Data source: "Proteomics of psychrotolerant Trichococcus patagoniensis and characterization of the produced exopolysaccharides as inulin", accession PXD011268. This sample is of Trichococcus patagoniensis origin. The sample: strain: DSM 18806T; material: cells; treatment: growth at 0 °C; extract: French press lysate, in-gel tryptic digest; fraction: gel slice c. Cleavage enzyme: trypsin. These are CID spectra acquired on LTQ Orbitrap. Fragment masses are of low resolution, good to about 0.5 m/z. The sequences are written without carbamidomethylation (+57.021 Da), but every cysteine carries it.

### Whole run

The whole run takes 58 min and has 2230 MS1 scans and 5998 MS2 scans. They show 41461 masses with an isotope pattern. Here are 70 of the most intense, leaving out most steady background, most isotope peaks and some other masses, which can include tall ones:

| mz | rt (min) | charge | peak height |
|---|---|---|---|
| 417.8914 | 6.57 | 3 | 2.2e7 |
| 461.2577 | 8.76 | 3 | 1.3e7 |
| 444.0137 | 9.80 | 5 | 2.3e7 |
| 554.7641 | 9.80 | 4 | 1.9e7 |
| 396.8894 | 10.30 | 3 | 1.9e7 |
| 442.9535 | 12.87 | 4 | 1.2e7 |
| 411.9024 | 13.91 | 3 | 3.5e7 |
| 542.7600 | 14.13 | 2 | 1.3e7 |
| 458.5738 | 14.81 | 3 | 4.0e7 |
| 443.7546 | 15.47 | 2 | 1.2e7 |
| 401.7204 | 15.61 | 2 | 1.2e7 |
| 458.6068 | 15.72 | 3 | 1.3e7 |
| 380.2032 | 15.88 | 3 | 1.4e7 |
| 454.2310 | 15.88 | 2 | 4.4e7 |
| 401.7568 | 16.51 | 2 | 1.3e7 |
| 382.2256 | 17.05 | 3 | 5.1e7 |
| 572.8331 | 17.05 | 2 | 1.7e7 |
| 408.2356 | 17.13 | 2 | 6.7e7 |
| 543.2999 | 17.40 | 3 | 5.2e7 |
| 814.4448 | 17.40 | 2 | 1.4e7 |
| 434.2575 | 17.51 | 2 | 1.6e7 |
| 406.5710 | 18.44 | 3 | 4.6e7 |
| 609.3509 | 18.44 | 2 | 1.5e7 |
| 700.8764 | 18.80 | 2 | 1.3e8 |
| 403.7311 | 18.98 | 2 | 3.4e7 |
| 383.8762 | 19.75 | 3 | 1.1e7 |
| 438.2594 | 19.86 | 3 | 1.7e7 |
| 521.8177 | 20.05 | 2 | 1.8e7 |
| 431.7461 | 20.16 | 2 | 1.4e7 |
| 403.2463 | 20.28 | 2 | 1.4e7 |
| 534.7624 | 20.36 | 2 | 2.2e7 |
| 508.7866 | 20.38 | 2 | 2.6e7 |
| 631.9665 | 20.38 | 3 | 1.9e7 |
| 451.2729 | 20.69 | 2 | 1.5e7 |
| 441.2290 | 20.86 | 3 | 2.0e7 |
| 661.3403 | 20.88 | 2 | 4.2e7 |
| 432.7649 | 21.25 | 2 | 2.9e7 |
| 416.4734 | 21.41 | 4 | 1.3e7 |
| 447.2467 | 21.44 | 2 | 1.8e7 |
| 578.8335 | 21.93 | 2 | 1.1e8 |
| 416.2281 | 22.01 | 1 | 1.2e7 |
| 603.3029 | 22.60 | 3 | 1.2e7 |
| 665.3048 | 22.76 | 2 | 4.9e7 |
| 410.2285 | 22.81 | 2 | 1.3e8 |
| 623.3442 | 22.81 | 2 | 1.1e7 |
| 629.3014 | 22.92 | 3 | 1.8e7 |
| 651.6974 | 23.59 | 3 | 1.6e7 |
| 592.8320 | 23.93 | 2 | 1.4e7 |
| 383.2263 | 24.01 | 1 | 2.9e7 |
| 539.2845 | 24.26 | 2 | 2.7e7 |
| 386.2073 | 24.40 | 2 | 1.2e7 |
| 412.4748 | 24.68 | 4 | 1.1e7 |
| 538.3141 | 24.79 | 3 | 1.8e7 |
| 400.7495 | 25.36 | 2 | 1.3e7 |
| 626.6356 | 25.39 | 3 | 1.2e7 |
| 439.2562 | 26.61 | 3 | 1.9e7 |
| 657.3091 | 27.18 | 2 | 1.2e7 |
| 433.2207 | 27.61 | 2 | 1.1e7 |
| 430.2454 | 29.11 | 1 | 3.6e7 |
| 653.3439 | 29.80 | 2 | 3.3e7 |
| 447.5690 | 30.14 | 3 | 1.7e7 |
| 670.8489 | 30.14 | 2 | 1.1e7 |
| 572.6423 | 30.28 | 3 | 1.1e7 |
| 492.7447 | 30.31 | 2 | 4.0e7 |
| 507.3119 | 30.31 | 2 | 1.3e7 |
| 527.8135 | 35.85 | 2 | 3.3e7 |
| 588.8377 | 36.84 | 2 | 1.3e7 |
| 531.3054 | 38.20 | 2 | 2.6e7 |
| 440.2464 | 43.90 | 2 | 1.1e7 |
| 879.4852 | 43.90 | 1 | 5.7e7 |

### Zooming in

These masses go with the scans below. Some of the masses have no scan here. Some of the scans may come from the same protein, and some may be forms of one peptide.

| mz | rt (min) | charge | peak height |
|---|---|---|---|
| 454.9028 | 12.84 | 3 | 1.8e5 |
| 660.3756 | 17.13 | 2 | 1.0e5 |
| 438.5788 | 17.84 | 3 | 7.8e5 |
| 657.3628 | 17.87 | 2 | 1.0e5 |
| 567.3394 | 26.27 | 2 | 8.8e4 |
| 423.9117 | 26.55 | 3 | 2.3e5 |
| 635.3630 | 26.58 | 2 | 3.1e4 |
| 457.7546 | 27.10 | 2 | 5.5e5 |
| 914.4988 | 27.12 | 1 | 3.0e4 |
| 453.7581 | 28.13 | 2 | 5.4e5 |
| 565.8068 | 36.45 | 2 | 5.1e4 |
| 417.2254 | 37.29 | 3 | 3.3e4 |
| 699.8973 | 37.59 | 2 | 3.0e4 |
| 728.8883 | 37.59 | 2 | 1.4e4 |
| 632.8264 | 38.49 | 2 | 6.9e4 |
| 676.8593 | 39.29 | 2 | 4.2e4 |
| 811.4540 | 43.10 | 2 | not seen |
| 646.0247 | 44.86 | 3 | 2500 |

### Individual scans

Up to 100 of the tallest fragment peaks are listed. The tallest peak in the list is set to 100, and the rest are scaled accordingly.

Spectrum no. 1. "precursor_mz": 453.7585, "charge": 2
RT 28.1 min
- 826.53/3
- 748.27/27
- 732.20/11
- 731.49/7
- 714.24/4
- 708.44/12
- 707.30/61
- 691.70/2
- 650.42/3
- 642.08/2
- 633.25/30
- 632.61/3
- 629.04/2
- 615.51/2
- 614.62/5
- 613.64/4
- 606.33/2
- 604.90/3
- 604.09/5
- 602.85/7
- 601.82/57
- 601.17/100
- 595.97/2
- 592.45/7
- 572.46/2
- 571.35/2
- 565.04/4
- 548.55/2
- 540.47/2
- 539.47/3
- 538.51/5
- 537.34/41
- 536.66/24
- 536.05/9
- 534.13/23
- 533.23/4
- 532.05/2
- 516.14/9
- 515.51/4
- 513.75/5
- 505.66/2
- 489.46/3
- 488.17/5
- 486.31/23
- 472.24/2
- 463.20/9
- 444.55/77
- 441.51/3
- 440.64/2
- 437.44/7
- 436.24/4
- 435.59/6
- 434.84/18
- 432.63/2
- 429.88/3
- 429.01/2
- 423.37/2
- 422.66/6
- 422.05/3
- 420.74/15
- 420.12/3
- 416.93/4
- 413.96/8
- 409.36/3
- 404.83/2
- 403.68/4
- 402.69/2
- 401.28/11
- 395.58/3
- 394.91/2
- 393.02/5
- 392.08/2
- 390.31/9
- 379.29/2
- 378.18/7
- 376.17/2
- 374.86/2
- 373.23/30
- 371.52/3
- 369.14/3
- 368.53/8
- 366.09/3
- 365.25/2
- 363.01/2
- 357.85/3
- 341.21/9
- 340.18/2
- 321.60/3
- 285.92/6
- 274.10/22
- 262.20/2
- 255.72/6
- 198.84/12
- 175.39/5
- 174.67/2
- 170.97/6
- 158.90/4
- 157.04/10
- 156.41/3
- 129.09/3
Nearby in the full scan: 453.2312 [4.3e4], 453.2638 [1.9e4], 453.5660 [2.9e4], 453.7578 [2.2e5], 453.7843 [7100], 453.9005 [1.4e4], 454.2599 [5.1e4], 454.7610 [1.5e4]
Assigned peaks: y1-H2O at 157.04 | b2 at 158.90 | y2 or b3 at 274.10 | y3 at 373.23 | precursor-H2O++ at 444.55 | y4 at 486.31 | b5-H2O at 516.14 | b5 at 534.13 | y5 or b6 at 633.25 | b7-H2O at 714.24 | b7 at 732.20 | y6 at 748.27
Leading candidate: GTDFIVVR
Estimated probability: 0.95
Alternative assignments: none
From: 3-isopropylmalate dehydrogenase (leuB, A0A2T5IAW4)

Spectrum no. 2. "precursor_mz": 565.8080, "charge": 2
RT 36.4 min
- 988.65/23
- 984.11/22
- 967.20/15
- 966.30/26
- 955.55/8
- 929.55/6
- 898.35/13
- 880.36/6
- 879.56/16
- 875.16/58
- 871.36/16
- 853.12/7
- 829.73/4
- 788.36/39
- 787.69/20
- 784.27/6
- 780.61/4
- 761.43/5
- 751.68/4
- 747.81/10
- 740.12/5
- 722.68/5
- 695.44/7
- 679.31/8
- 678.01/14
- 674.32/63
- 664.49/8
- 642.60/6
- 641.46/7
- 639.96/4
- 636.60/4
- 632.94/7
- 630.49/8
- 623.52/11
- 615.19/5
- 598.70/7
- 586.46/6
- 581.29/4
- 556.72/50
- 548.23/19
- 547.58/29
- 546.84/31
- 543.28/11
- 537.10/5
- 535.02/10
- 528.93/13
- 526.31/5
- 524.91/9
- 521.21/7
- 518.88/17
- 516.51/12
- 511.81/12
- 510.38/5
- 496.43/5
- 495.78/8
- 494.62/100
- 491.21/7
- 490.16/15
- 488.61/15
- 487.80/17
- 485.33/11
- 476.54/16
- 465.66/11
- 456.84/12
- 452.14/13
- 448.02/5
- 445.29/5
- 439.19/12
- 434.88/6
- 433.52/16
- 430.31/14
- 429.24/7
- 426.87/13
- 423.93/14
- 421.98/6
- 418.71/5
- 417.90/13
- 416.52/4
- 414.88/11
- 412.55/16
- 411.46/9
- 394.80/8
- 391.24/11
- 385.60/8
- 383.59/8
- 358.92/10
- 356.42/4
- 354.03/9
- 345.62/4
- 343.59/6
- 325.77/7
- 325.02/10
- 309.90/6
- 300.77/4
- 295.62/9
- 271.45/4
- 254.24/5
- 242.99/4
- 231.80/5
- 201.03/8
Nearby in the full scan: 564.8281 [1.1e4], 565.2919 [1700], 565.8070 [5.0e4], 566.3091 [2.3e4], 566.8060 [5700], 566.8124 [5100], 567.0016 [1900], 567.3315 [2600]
Assigned peaks: b4-H2O at 325.02 | y3 at 391.24 | b5-H2O at 439.19 | y8++ at 494.62 | precursor-H2O++ at 556.72 | y5 at 674.32 | y6 at 788.36 | b8 at 871.36 | y7 at 875.16 | y8 at 988.65
Leading candidate: AALSNPWMIK
Estimated probability: 0.99
Alternative assignments: none
From: tRNA-dihydrouridine synthase (C8U37_10335, A0A2T5IPA2)

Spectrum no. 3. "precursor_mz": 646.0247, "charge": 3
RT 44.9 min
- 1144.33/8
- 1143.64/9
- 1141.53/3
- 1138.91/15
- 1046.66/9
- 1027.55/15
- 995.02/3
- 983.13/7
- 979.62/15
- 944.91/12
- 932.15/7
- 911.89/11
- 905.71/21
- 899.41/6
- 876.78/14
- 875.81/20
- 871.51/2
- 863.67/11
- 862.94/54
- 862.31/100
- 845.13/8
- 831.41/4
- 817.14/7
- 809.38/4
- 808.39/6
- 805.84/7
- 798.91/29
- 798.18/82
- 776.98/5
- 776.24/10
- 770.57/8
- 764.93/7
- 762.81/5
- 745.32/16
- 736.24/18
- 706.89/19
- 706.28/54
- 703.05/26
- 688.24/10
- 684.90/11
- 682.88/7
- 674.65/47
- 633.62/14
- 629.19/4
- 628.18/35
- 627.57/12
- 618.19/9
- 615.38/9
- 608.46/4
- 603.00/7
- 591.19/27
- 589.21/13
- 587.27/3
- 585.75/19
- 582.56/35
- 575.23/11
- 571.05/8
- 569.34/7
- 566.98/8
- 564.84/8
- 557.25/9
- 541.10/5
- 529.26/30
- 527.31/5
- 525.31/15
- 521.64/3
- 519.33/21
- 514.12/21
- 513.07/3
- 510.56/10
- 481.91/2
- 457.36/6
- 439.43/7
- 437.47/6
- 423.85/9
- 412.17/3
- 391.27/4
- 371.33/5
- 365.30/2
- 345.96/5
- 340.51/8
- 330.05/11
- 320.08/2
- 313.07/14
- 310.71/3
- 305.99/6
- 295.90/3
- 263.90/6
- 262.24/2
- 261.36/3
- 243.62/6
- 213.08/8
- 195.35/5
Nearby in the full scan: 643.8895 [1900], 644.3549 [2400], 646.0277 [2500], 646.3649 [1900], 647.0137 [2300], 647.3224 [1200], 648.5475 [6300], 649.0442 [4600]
Assigned peaks: none made
Leading candidate: no peptide assigned

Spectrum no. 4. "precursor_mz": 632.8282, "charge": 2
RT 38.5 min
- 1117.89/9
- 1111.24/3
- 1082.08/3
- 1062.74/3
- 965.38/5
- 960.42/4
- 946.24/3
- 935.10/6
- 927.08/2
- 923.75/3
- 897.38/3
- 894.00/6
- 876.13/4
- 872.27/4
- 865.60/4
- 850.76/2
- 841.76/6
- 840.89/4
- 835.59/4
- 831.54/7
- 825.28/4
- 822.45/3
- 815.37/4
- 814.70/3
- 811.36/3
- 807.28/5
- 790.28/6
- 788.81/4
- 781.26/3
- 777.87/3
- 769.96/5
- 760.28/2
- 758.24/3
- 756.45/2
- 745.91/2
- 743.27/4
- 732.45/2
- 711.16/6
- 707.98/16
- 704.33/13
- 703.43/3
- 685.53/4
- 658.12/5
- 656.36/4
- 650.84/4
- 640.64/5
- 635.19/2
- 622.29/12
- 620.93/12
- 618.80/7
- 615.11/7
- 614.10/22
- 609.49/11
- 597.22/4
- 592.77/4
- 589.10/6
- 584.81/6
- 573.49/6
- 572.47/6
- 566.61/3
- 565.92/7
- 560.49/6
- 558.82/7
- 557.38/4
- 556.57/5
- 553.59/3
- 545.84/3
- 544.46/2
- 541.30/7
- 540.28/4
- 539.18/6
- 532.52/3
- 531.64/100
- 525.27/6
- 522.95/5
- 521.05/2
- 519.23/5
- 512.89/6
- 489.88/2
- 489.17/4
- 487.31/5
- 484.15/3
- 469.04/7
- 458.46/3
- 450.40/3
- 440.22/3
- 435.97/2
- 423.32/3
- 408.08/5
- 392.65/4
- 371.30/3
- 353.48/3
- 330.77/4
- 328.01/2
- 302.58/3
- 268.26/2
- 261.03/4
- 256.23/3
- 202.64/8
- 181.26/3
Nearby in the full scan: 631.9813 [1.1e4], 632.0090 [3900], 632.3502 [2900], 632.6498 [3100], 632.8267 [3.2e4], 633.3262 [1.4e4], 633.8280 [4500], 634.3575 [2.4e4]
Assigned peaks: y10++ at 531.64 | y6 at 707.98 | y8-H2O at 876.13
Leading candidate: SDPASVVYDALK
Estimated probability: 0.99
Alternative assignments: none
From: Signal recognition particle receptor FtsY (ftsY, A0A2T5IAD9)

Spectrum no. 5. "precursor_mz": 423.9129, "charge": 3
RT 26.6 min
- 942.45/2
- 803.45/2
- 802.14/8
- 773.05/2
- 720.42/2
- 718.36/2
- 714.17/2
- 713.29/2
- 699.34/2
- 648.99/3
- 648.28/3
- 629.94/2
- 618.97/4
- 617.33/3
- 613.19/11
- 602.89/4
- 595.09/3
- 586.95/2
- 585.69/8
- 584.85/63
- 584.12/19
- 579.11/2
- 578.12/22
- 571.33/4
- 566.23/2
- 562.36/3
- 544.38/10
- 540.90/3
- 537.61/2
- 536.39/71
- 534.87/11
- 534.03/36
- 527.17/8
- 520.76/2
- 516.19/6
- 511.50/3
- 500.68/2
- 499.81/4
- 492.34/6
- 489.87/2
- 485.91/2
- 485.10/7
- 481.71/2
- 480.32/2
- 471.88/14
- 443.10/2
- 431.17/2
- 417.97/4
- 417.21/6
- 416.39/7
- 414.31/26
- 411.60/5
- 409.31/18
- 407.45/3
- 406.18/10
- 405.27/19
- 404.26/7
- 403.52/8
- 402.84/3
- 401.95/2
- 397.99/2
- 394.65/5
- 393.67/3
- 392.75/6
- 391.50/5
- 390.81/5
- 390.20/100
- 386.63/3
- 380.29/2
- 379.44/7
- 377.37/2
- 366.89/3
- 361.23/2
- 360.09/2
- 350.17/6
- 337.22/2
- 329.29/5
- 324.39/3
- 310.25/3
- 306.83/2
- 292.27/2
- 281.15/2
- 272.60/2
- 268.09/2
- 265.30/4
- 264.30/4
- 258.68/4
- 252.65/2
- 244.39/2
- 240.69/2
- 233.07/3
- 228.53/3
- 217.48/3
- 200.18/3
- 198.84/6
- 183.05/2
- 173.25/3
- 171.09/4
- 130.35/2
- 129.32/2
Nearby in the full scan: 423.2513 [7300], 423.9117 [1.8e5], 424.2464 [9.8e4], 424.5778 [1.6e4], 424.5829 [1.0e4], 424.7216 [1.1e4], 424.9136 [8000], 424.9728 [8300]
Assigned peaks: a2 at 171.09 | y10+++ at 390.20 | y7++ at 414.31 | y3 at 416.39 | y8++ at 471.88 | y4-NH3 or y9-H2O++ at 527.17 | y9++ at 536.39 | y4 at 544.38 | y10++ at 584.85 | b6 at 613.19 | y8 at 942.45
Leading candidate: TPEDGLLQLRK
Estimated probability: 0.99
Alternative assignments: none
From: 3-isopropylmalate dehydrogenase (leuB, A0A2T5IAW4)

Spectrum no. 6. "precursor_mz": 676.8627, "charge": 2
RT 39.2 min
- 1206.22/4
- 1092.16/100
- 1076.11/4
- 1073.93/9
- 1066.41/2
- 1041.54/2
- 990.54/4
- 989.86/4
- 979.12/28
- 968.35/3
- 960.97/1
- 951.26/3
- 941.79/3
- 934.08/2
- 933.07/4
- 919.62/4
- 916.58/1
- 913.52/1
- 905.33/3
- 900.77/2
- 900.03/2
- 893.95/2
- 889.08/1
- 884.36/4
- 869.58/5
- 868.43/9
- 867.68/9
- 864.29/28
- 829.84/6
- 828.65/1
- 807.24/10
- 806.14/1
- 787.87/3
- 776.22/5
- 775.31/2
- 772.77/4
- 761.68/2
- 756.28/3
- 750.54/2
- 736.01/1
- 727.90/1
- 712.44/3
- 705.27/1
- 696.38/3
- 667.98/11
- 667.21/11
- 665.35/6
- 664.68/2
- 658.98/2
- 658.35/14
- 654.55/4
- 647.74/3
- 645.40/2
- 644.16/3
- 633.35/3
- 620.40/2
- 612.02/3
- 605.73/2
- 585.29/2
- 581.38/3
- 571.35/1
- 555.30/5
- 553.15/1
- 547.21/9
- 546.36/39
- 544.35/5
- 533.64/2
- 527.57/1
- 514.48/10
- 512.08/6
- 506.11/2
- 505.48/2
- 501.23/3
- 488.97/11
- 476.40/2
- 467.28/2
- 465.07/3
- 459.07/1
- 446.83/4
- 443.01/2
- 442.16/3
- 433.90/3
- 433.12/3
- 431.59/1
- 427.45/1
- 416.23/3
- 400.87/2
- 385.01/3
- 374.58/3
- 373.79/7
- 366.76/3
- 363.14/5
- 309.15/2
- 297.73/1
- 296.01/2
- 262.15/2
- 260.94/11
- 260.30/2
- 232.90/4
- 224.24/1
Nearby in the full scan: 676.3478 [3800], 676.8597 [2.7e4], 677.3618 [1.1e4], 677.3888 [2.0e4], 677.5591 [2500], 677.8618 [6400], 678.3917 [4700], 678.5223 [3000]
Assigned peaks: a2 at 232.90 | b2 at 260.94 | y3 at 363.14 | b4 at 488.97 | b5 at 546.36 | y7 at 807.24 | y8 at 864.29 | y9 at 979.12 | b9 at 990.54 | y10 at 1092.16
Leading candidate: LFLDGPYLATDK
Estimated probability: 0.99
Alternative assignments: none
From: Galactose mutarotase-like enzyme (C8U37_10823, A0A2T5IKV4)

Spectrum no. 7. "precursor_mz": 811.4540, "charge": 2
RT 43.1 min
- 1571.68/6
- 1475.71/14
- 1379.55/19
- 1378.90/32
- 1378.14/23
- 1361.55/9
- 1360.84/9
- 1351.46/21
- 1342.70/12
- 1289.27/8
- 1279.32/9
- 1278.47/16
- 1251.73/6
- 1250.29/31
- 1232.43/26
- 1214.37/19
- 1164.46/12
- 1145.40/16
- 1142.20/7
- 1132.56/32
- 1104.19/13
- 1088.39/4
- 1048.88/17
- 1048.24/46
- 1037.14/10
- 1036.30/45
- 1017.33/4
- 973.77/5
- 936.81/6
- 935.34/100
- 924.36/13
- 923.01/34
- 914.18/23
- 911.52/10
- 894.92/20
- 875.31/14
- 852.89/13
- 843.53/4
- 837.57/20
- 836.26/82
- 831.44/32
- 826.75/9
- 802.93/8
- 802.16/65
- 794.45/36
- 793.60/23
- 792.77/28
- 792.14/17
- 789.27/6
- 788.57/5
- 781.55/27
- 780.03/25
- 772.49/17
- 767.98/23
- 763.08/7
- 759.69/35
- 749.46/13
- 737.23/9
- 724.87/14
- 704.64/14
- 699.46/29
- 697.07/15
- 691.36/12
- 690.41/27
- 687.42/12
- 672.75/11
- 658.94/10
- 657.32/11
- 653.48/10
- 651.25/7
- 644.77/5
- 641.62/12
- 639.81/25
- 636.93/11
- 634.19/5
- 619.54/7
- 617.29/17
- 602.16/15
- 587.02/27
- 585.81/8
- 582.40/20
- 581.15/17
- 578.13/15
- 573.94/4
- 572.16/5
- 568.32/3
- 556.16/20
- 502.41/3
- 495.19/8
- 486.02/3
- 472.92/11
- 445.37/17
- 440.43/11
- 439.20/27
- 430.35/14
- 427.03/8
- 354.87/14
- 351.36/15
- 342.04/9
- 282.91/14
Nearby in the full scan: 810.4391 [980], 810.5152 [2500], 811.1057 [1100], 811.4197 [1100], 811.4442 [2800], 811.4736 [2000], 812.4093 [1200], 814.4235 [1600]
Assigned peaks: y4 at 472.92 | b5-H2O at 556.16 | y5-H2O at 568.32 | b5 at 573.94 | y10++ at 582.40 | y11++ at 639.81 | y6 at 699.46 | precursor-H2O++ at 802.16 | y7 at 836.26 | b8 at 923.01 | y8 at 935.34 | b9 at 1036.30 | b9 isotope at 1037.14 | y9 at 1048.24 | b11-H2O at 1232.43 | b11 at 1250.29 | y11 at 1278.47 | y11 isotope at 1279.32 | b12-NH3 at 1361.55 | b13 at 1475.71
Leading candidate: LTEDDLVHILTQPK
Estimated probability: 0.90
Alternative assignments: none
From: ATP-dependent Clp protease ATP-binding subunit ClpX (clpX, A0A2T5ILN0)

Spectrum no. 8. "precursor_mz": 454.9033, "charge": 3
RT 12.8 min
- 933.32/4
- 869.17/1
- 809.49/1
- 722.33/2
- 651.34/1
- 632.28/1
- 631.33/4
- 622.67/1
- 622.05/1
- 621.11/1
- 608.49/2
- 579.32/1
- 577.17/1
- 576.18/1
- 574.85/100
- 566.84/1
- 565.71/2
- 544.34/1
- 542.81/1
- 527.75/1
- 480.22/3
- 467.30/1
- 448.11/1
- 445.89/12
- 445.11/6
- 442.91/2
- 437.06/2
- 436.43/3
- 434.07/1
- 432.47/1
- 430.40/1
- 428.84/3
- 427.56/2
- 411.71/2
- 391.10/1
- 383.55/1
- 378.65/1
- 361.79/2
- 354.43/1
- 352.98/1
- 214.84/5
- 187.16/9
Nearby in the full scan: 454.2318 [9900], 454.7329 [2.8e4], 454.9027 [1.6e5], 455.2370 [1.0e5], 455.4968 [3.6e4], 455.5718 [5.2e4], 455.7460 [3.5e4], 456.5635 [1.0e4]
Assigned peaks: a2 or y2-NH3 at 187.16 | y10++ at 574.85 | y11++ at 631.33 | y8 at 933.32
Leading candidate: TLSKPEQDM(ox)LGK
Estimated probability: 0.99
Alternative assignments: none
From: Ribonucleoside-diphosphate reductase subunit beta (C8U37_12322, A0A2T5IBP8)

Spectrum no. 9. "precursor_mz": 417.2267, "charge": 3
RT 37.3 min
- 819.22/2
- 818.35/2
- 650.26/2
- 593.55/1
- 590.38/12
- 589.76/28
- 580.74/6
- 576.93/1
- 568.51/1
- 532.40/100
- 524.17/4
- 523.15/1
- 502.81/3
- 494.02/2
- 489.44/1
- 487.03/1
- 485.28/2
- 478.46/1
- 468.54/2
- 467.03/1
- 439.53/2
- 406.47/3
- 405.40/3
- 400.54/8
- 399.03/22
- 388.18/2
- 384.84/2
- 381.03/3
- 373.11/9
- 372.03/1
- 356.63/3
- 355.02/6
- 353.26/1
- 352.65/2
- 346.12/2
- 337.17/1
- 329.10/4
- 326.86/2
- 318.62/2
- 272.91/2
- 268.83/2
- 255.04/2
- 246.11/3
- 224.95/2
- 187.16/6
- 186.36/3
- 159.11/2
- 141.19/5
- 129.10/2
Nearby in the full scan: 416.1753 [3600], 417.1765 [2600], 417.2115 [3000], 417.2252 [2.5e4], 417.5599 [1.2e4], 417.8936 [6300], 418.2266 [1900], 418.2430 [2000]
Assigned peaks: b2 at 187.16 | y2 at 246.11 | b3-H2O at 355.02 | b3 at 373.11 | b8++ at 502.81 | y8++ at 532.40 | y9-H2O++ at 580.74 | y9++ at 589.76
Leading candidate: ADWNIFKEVK
Estimated probability: 0.99
Alternative assignments: none
From: tRNA-dihydrouridine synthase (C8U37_10335, A0A2T5IPA2)

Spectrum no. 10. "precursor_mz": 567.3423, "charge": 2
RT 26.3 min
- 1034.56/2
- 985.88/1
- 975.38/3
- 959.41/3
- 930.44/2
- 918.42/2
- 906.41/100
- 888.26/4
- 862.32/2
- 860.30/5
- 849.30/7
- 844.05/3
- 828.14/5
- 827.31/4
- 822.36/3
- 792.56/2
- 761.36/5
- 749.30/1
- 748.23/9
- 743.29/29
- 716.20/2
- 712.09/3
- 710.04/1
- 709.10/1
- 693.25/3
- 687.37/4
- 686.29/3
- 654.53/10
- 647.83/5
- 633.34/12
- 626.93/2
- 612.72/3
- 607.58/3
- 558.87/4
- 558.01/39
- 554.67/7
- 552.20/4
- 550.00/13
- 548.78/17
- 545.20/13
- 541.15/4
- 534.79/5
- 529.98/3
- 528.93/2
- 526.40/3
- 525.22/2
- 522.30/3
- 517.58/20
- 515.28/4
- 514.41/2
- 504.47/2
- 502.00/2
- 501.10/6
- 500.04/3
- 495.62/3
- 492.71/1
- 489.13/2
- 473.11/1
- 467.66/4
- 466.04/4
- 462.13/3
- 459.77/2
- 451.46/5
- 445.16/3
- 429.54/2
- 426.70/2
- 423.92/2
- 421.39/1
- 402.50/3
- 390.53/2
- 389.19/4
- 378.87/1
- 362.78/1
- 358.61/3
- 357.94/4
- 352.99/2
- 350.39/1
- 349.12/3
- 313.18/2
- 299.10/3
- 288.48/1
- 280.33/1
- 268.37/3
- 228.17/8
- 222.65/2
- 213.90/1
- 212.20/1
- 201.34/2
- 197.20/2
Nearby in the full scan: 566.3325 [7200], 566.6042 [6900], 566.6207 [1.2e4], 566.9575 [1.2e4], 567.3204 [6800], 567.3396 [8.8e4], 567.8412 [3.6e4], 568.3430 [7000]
Relative to scan 1, this peptide measures about 227.17 Da heavier. The peaks in common include that scan's y6. Moved by the same mass: scan 1's b5 to 761.36 (b7 here), b7 to 959.41 (b9 here).
Assigned peaks: b2 at 228.17 | b5 at 501.10 | b5 isotope at 502.00 | y9++ at 517.58 | precursor-H2O++ at 558.01 | y5 at 633.34 | b7-H2O at 743.29 | y6 at 748.23 | y6 isotope at 749.30 | b7 at 761.36 | y7 at 849.30 | b8 at 860.30 | y8 at 906.41 | b9 at 959.41 | y9 at 1034.56
Leading candidate: VKGTDFIVVR
Estimated probability: 0.99
Alternative assignments: none
From: 3-isopropylmalate dehydrogenase (leuB, A0A2T5IAW4)

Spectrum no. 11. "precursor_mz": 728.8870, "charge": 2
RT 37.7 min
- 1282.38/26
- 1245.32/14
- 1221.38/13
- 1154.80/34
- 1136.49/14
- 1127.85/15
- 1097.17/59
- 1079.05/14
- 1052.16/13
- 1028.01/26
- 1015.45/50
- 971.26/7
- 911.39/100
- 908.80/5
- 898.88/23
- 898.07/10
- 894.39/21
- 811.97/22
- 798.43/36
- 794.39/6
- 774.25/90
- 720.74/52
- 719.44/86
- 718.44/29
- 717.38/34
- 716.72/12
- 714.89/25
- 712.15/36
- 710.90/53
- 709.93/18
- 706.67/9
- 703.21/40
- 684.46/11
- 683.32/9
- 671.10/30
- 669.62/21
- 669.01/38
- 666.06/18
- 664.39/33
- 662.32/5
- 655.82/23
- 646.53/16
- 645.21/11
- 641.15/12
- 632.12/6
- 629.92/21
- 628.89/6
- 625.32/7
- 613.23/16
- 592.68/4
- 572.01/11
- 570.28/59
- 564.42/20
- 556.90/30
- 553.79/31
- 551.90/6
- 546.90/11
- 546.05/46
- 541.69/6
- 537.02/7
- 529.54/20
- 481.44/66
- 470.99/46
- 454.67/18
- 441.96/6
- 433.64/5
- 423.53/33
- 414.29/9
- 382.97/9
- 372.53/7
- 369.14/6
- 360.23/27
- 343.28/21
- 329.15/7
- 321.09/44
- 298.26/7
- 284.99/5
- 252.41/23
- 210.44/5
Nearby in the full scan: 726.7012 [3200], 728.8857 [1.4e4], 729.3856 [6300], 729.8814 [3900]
Assigned peaks: y3 at 360.23 | a5 at 414.29 | b5 at 441.96 | y4 at 546.05 | y4 isotope at 546.90 | b6 at 570.28 | y5 at 645.21 | b7 at 683.32 | precursor-H2O++ at 719.44 | precursor-NH3++ at 720.74 | y6 at 774.25 | b8-H2O at 794.39 | b9-NH3 at 894.39 | b9 at 911.39 | y8 at 1015.45 | b11-H2O at 1136.49 | b12 at 1282.38
Leading candidate: AGAIEQLEVWGQR
Estimated probability: 0.99
Alternative assignments: none
From: Signal recognition particle receptor FtsY (ftsY, A0A2T5IAD9)

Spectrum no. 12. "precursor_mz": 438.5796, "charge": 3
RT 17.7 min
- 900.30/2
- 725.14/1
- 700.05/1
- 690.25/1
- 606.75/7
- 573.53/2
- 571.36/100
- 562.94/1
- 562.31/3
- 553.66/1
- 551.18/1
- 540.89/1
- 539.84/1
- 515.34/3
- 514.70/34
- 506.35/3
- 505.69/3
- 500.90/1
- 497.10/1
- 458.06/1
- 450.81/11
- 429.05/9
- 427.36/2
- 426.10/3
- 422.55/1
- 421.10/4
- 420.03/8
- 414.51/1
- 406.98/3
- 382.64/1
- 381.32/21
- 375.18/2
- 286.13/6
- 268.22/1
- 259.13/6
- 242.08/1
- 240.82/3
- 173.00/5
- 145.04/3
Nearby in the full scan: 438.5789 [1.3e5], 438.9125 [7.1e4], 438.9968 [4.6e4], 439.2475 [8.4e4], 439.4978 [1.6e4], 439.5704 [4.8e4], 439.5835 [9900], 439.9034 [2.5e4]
Assigned peaks: a2 at 145.04 | b2 at 173.00 | y10+++ at 381.32 | y8++ at 450.81 | y9-H2O++ at 505.69 | y9++ at 514.70 | y5 or y10++ at 571.36 | y11++ at 606.75 | y8 at 900.30
Leading candidate: TAIQSLEPGNKR
Estimated probability: 0.99
Alternative assignments: none
From: Galactose mutarotase-like enzyme (C8U37_10823, A0A2T5IKV4)

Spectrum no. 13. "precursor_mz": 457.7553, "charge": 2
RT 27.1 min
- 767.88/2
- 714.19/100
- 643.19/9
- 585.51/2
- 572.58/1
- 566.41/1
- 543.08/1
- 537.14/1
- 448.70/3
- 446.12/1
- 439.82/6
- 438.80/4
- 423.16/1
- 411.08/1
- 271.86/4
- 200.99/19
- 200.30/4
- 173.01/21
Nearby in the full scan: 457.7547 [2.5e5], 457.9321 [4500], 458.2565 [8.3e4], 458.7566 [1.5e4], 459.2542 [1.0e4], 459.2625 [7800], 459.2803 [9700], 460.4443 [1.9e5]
Assigned peaks: a2 at 173.01 | b2 at 200.99 | y3 at 423.16 | precursor-H2O++ at 448.70 | y5 at 643.19 | y6 at 714.19
Leading candidate: SIAGYYLK
Estimated probability: 0.90
Alternative assignments: none
From: tRNA-dihydrouridine synthase (C8U37_10335, A0A2T5IPA2)

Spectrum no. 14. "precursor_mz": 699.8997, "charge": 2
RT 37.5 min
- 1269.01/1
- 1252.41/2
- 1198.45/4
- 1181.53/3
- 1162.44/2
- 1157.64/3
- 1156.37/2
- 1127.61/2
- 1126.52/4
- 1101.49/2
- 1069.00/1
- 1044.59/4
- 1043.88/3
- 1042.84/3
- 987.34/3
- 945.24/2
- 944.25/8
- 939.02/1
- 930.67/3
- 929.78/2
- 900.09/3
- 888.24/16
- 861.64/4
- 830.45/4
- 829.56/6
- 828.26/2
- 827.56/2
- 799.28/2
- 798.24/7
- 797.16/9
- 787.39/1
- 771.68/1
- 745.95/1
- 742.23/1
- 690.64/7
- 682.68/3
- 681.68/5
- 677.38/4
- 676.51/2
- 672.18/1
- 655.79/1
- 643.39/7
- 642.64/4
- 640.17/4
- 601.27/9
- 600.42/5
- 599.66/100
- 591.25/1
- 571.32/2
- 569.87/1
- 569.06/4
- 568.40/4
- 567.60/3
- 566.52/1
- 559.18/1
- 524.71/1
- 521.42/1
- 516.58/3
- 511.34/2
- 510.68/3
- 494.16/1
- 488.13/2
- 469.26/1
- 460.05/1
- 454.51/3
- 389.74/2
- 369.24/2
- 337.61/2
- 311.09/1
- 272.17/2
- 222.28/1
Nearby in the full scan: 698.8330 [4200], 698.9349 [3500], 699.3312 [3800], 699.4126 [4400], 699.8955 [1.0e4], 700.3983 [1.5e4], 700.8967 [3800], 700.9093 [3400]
Assigned peaks: y11++ at 599.66 | y12++ at 643.39 | y8 at 888.24
Leading candidate: LSPNVTDIVEIAK
Estimated probability: 0.99
Alternative assignments: none
From: Dihydroorotate dehydrogenase (pyrD, A0A2T5IL19)

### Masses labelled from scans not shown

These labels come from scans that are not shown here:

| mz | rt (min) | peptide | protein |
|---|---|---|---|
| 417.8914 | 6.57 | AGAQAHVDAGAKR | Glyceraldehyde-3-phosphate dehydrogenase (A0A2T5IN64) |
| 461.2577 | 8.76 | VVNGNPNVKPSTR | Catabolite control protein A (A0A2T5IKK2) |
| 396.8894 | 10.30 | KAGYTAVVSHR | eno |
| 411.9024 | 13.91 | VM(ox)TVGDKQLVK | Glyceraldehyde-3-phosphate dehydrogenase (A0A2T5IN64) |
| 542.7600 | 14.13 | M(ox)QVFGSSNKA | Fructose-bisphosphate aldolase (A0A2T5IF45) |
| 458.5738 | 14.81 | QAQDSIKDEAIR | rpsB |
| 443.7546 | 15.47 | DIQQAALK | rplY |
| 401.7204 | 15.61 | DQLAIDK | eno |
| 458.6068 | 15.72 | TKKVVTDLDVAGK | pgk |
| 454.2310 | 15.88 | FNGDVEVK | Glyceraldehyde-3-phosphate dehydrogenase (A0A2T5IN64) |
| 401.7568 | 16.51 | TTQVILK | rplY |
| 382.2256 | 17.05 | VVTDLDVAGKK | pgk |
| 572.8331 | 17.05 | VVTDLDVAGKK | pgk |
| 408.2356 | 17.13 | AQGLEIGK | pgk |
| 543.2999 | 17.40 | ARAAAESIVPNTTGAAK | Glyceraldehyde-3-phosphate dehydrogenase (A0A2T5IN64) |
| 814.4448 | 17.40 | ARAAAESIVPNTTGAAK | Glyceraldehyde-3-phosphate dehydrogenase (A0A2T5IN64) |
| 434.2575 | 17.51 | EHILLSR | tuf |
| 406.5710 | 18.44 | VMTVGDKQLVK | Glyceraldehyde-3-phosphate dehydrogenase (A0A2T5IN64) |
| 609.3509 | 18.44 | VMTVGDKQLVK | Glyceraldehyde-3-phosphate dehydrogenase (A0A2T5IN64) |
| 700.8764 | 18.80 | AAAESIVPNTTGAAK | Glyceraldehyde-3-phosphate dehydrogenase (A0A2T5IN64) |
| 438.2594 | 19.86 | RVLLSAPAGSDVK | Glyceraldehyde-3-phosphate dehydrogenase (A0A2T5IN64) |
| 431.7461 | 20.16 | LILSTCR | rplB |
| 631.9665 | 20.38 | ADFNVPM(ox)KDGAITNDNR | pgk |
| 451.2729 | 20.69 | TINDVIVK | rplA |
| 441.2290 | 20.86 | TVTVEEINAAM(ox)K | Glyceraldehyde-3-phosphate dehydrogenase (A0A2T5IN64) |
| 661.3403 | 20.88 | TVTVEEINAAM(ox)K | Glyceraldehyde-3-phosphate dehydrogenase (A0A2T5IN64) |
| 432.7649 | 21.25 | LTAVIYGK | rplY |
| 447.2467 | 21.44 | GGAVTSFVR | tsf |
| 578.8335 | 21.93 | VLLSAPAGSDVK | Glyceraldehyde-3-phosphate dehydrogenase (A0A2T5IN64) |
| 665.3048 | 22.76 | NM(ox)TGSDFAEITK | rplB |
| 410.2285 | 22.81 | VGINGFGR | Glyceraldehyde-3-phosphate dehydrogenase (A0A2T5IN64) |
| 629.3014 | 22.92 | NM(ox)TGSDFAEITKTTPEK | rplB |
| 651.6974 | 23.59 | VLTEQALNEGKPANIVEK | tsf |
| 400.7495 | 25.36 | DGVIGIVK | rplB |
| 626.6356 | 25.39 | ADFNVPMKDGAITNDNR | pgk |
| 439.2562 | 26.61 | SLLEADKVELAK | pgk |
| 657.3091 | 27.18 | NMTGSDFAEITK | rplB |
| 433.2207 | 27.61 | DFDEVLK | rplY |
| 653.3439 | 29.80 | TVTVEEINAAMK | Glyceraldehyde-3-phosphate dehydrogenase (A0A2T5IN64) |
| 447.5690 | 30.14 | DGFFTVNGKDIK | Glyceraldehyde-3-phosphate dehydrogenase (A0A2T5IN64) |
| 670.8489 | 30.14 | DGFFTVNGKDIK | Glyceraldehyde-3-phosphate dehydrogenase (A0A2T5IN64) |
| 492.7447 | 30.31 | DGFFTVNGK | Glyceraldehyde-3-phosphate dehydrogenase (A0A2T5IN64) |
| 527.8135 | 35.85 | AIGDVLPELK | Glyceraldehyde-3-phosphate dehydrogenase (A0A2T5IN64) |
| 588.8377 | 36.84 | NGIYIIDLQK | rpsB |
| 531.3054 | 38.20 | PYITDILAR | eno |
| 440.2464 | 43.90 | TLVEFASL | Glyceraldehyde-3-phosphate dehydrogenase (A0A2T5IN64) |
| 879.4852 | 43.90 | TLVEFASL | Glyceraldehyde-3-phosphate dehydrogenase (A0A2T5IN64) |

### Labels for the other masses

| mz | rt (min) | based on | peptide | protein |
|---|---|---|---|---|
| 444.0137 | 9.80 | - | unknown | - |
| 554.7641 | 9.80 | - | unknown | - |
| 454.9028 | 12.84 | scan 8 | TLSKPEQDM(ox)LGK | Ribonucleoside-diphosphate reductase subunit beta (A0A2T5IBP8) |
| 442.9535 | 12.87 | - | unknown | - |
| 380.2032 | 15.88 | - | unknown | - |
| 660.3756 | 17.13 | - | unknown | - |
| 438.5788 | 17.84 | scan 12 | TAIQSLEPGNKR | Galactose mutarotase-like enzyme (A0A2T5IKV4) |
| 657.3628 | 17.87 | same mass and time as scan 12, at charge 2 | TAIQSLEPGNKR | Galactose mutarotase-like enzyme (A0A2T5IKV4) |
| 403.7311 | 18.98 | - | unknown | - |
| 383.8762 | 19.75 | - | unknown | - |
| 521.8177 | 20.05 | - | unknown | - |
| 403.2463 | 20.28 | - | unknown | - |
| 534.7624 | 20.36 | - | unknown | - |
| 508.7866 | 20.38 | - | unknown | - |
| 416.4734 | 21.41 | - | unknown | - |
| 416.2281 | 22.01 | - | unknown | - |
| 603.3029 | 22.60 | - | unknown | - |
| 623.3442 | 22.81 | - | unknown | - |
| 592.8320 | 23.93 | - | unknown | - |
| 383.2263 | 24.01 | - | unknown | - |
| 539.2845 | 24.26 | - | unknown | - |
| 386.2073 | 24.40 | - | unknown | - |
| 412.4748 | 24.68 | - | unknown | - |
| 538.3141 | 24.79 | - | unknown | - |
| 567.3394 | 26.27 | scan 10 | VKGTDFIVVR | leuB |
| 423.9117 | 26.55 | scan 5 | TPEDGLLQLRK | leuB |
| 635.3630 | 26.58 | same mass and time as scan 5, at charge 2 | TPEDGLLQLRK | leuB |
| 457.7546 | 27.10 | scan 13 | SIAGYYLK | tRNA-dihydrouridine synthase (A0A2T5IPA2) |
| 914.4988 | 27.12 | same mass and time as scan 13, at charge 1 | SIAGYYLK | tRNA-dihydrouridine synthase (A0A2T5IPA2) |
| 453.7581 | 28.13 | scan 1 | GTDFIVVR | leuB |
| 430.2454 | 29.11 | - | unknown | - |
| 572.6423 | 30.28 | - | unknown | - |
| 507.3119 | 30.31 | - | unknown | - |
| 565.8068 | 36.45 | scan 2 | AALSNPWMIK | tRNA-dihydrouridine synthase (A0A2T5IPA2) |
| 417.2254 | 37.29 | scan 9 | ADWNIFKEVK | tRNA-dihydrouridine synthase (A0A2T5IPA2) |
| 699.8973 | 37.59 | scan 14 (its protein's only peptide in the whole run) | LSPNVTDIVEIAK | pyrD (rests on one peptide) |
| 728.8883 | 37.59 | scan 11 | AGAIEQLEVWGQR | ftsY |
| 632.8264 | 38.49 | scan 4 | SDPASVVYDALK | ftsY |
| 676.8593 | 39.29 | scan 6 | LFLDGPYLATDK | Galactose mutarotase-like enzyme (A0A2T5IKV4) |
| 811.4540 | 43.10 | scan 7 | LTEDDLVHILTQPK | clpX |
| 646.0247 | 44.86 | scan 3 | unknown | - |

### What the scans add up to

- Scans 1, 5 and 10: 3 peptides of 3-isopropylmalate dehydrogenase (leuB, A0A2T5IAW4). These scans cover residues 85-95 and 123-132 of its 348 residues.
- Scans 2, 9 and 13: 3 peptides of tRNA-dihydrouridine synthase (C8U37_10335, A0A2T5IPA2). These scans cover residues 183-192, 229-238 and 284-291 of its 342 residues.
- Scans 4 and 11: 2 peptides of Signal recognition particle receptor FtsY (ftsY, A0A2T5IAD9). These scans cover residues 171-183 and 195-206 of its 337 residues.
- Scans 6 and 12: 2 peptides of Galactose mutarotase-like enzyme (C8U37_10823, A0A2T5IKV4). These scans cover residues 172-183 and 270-281 of its 290 residues.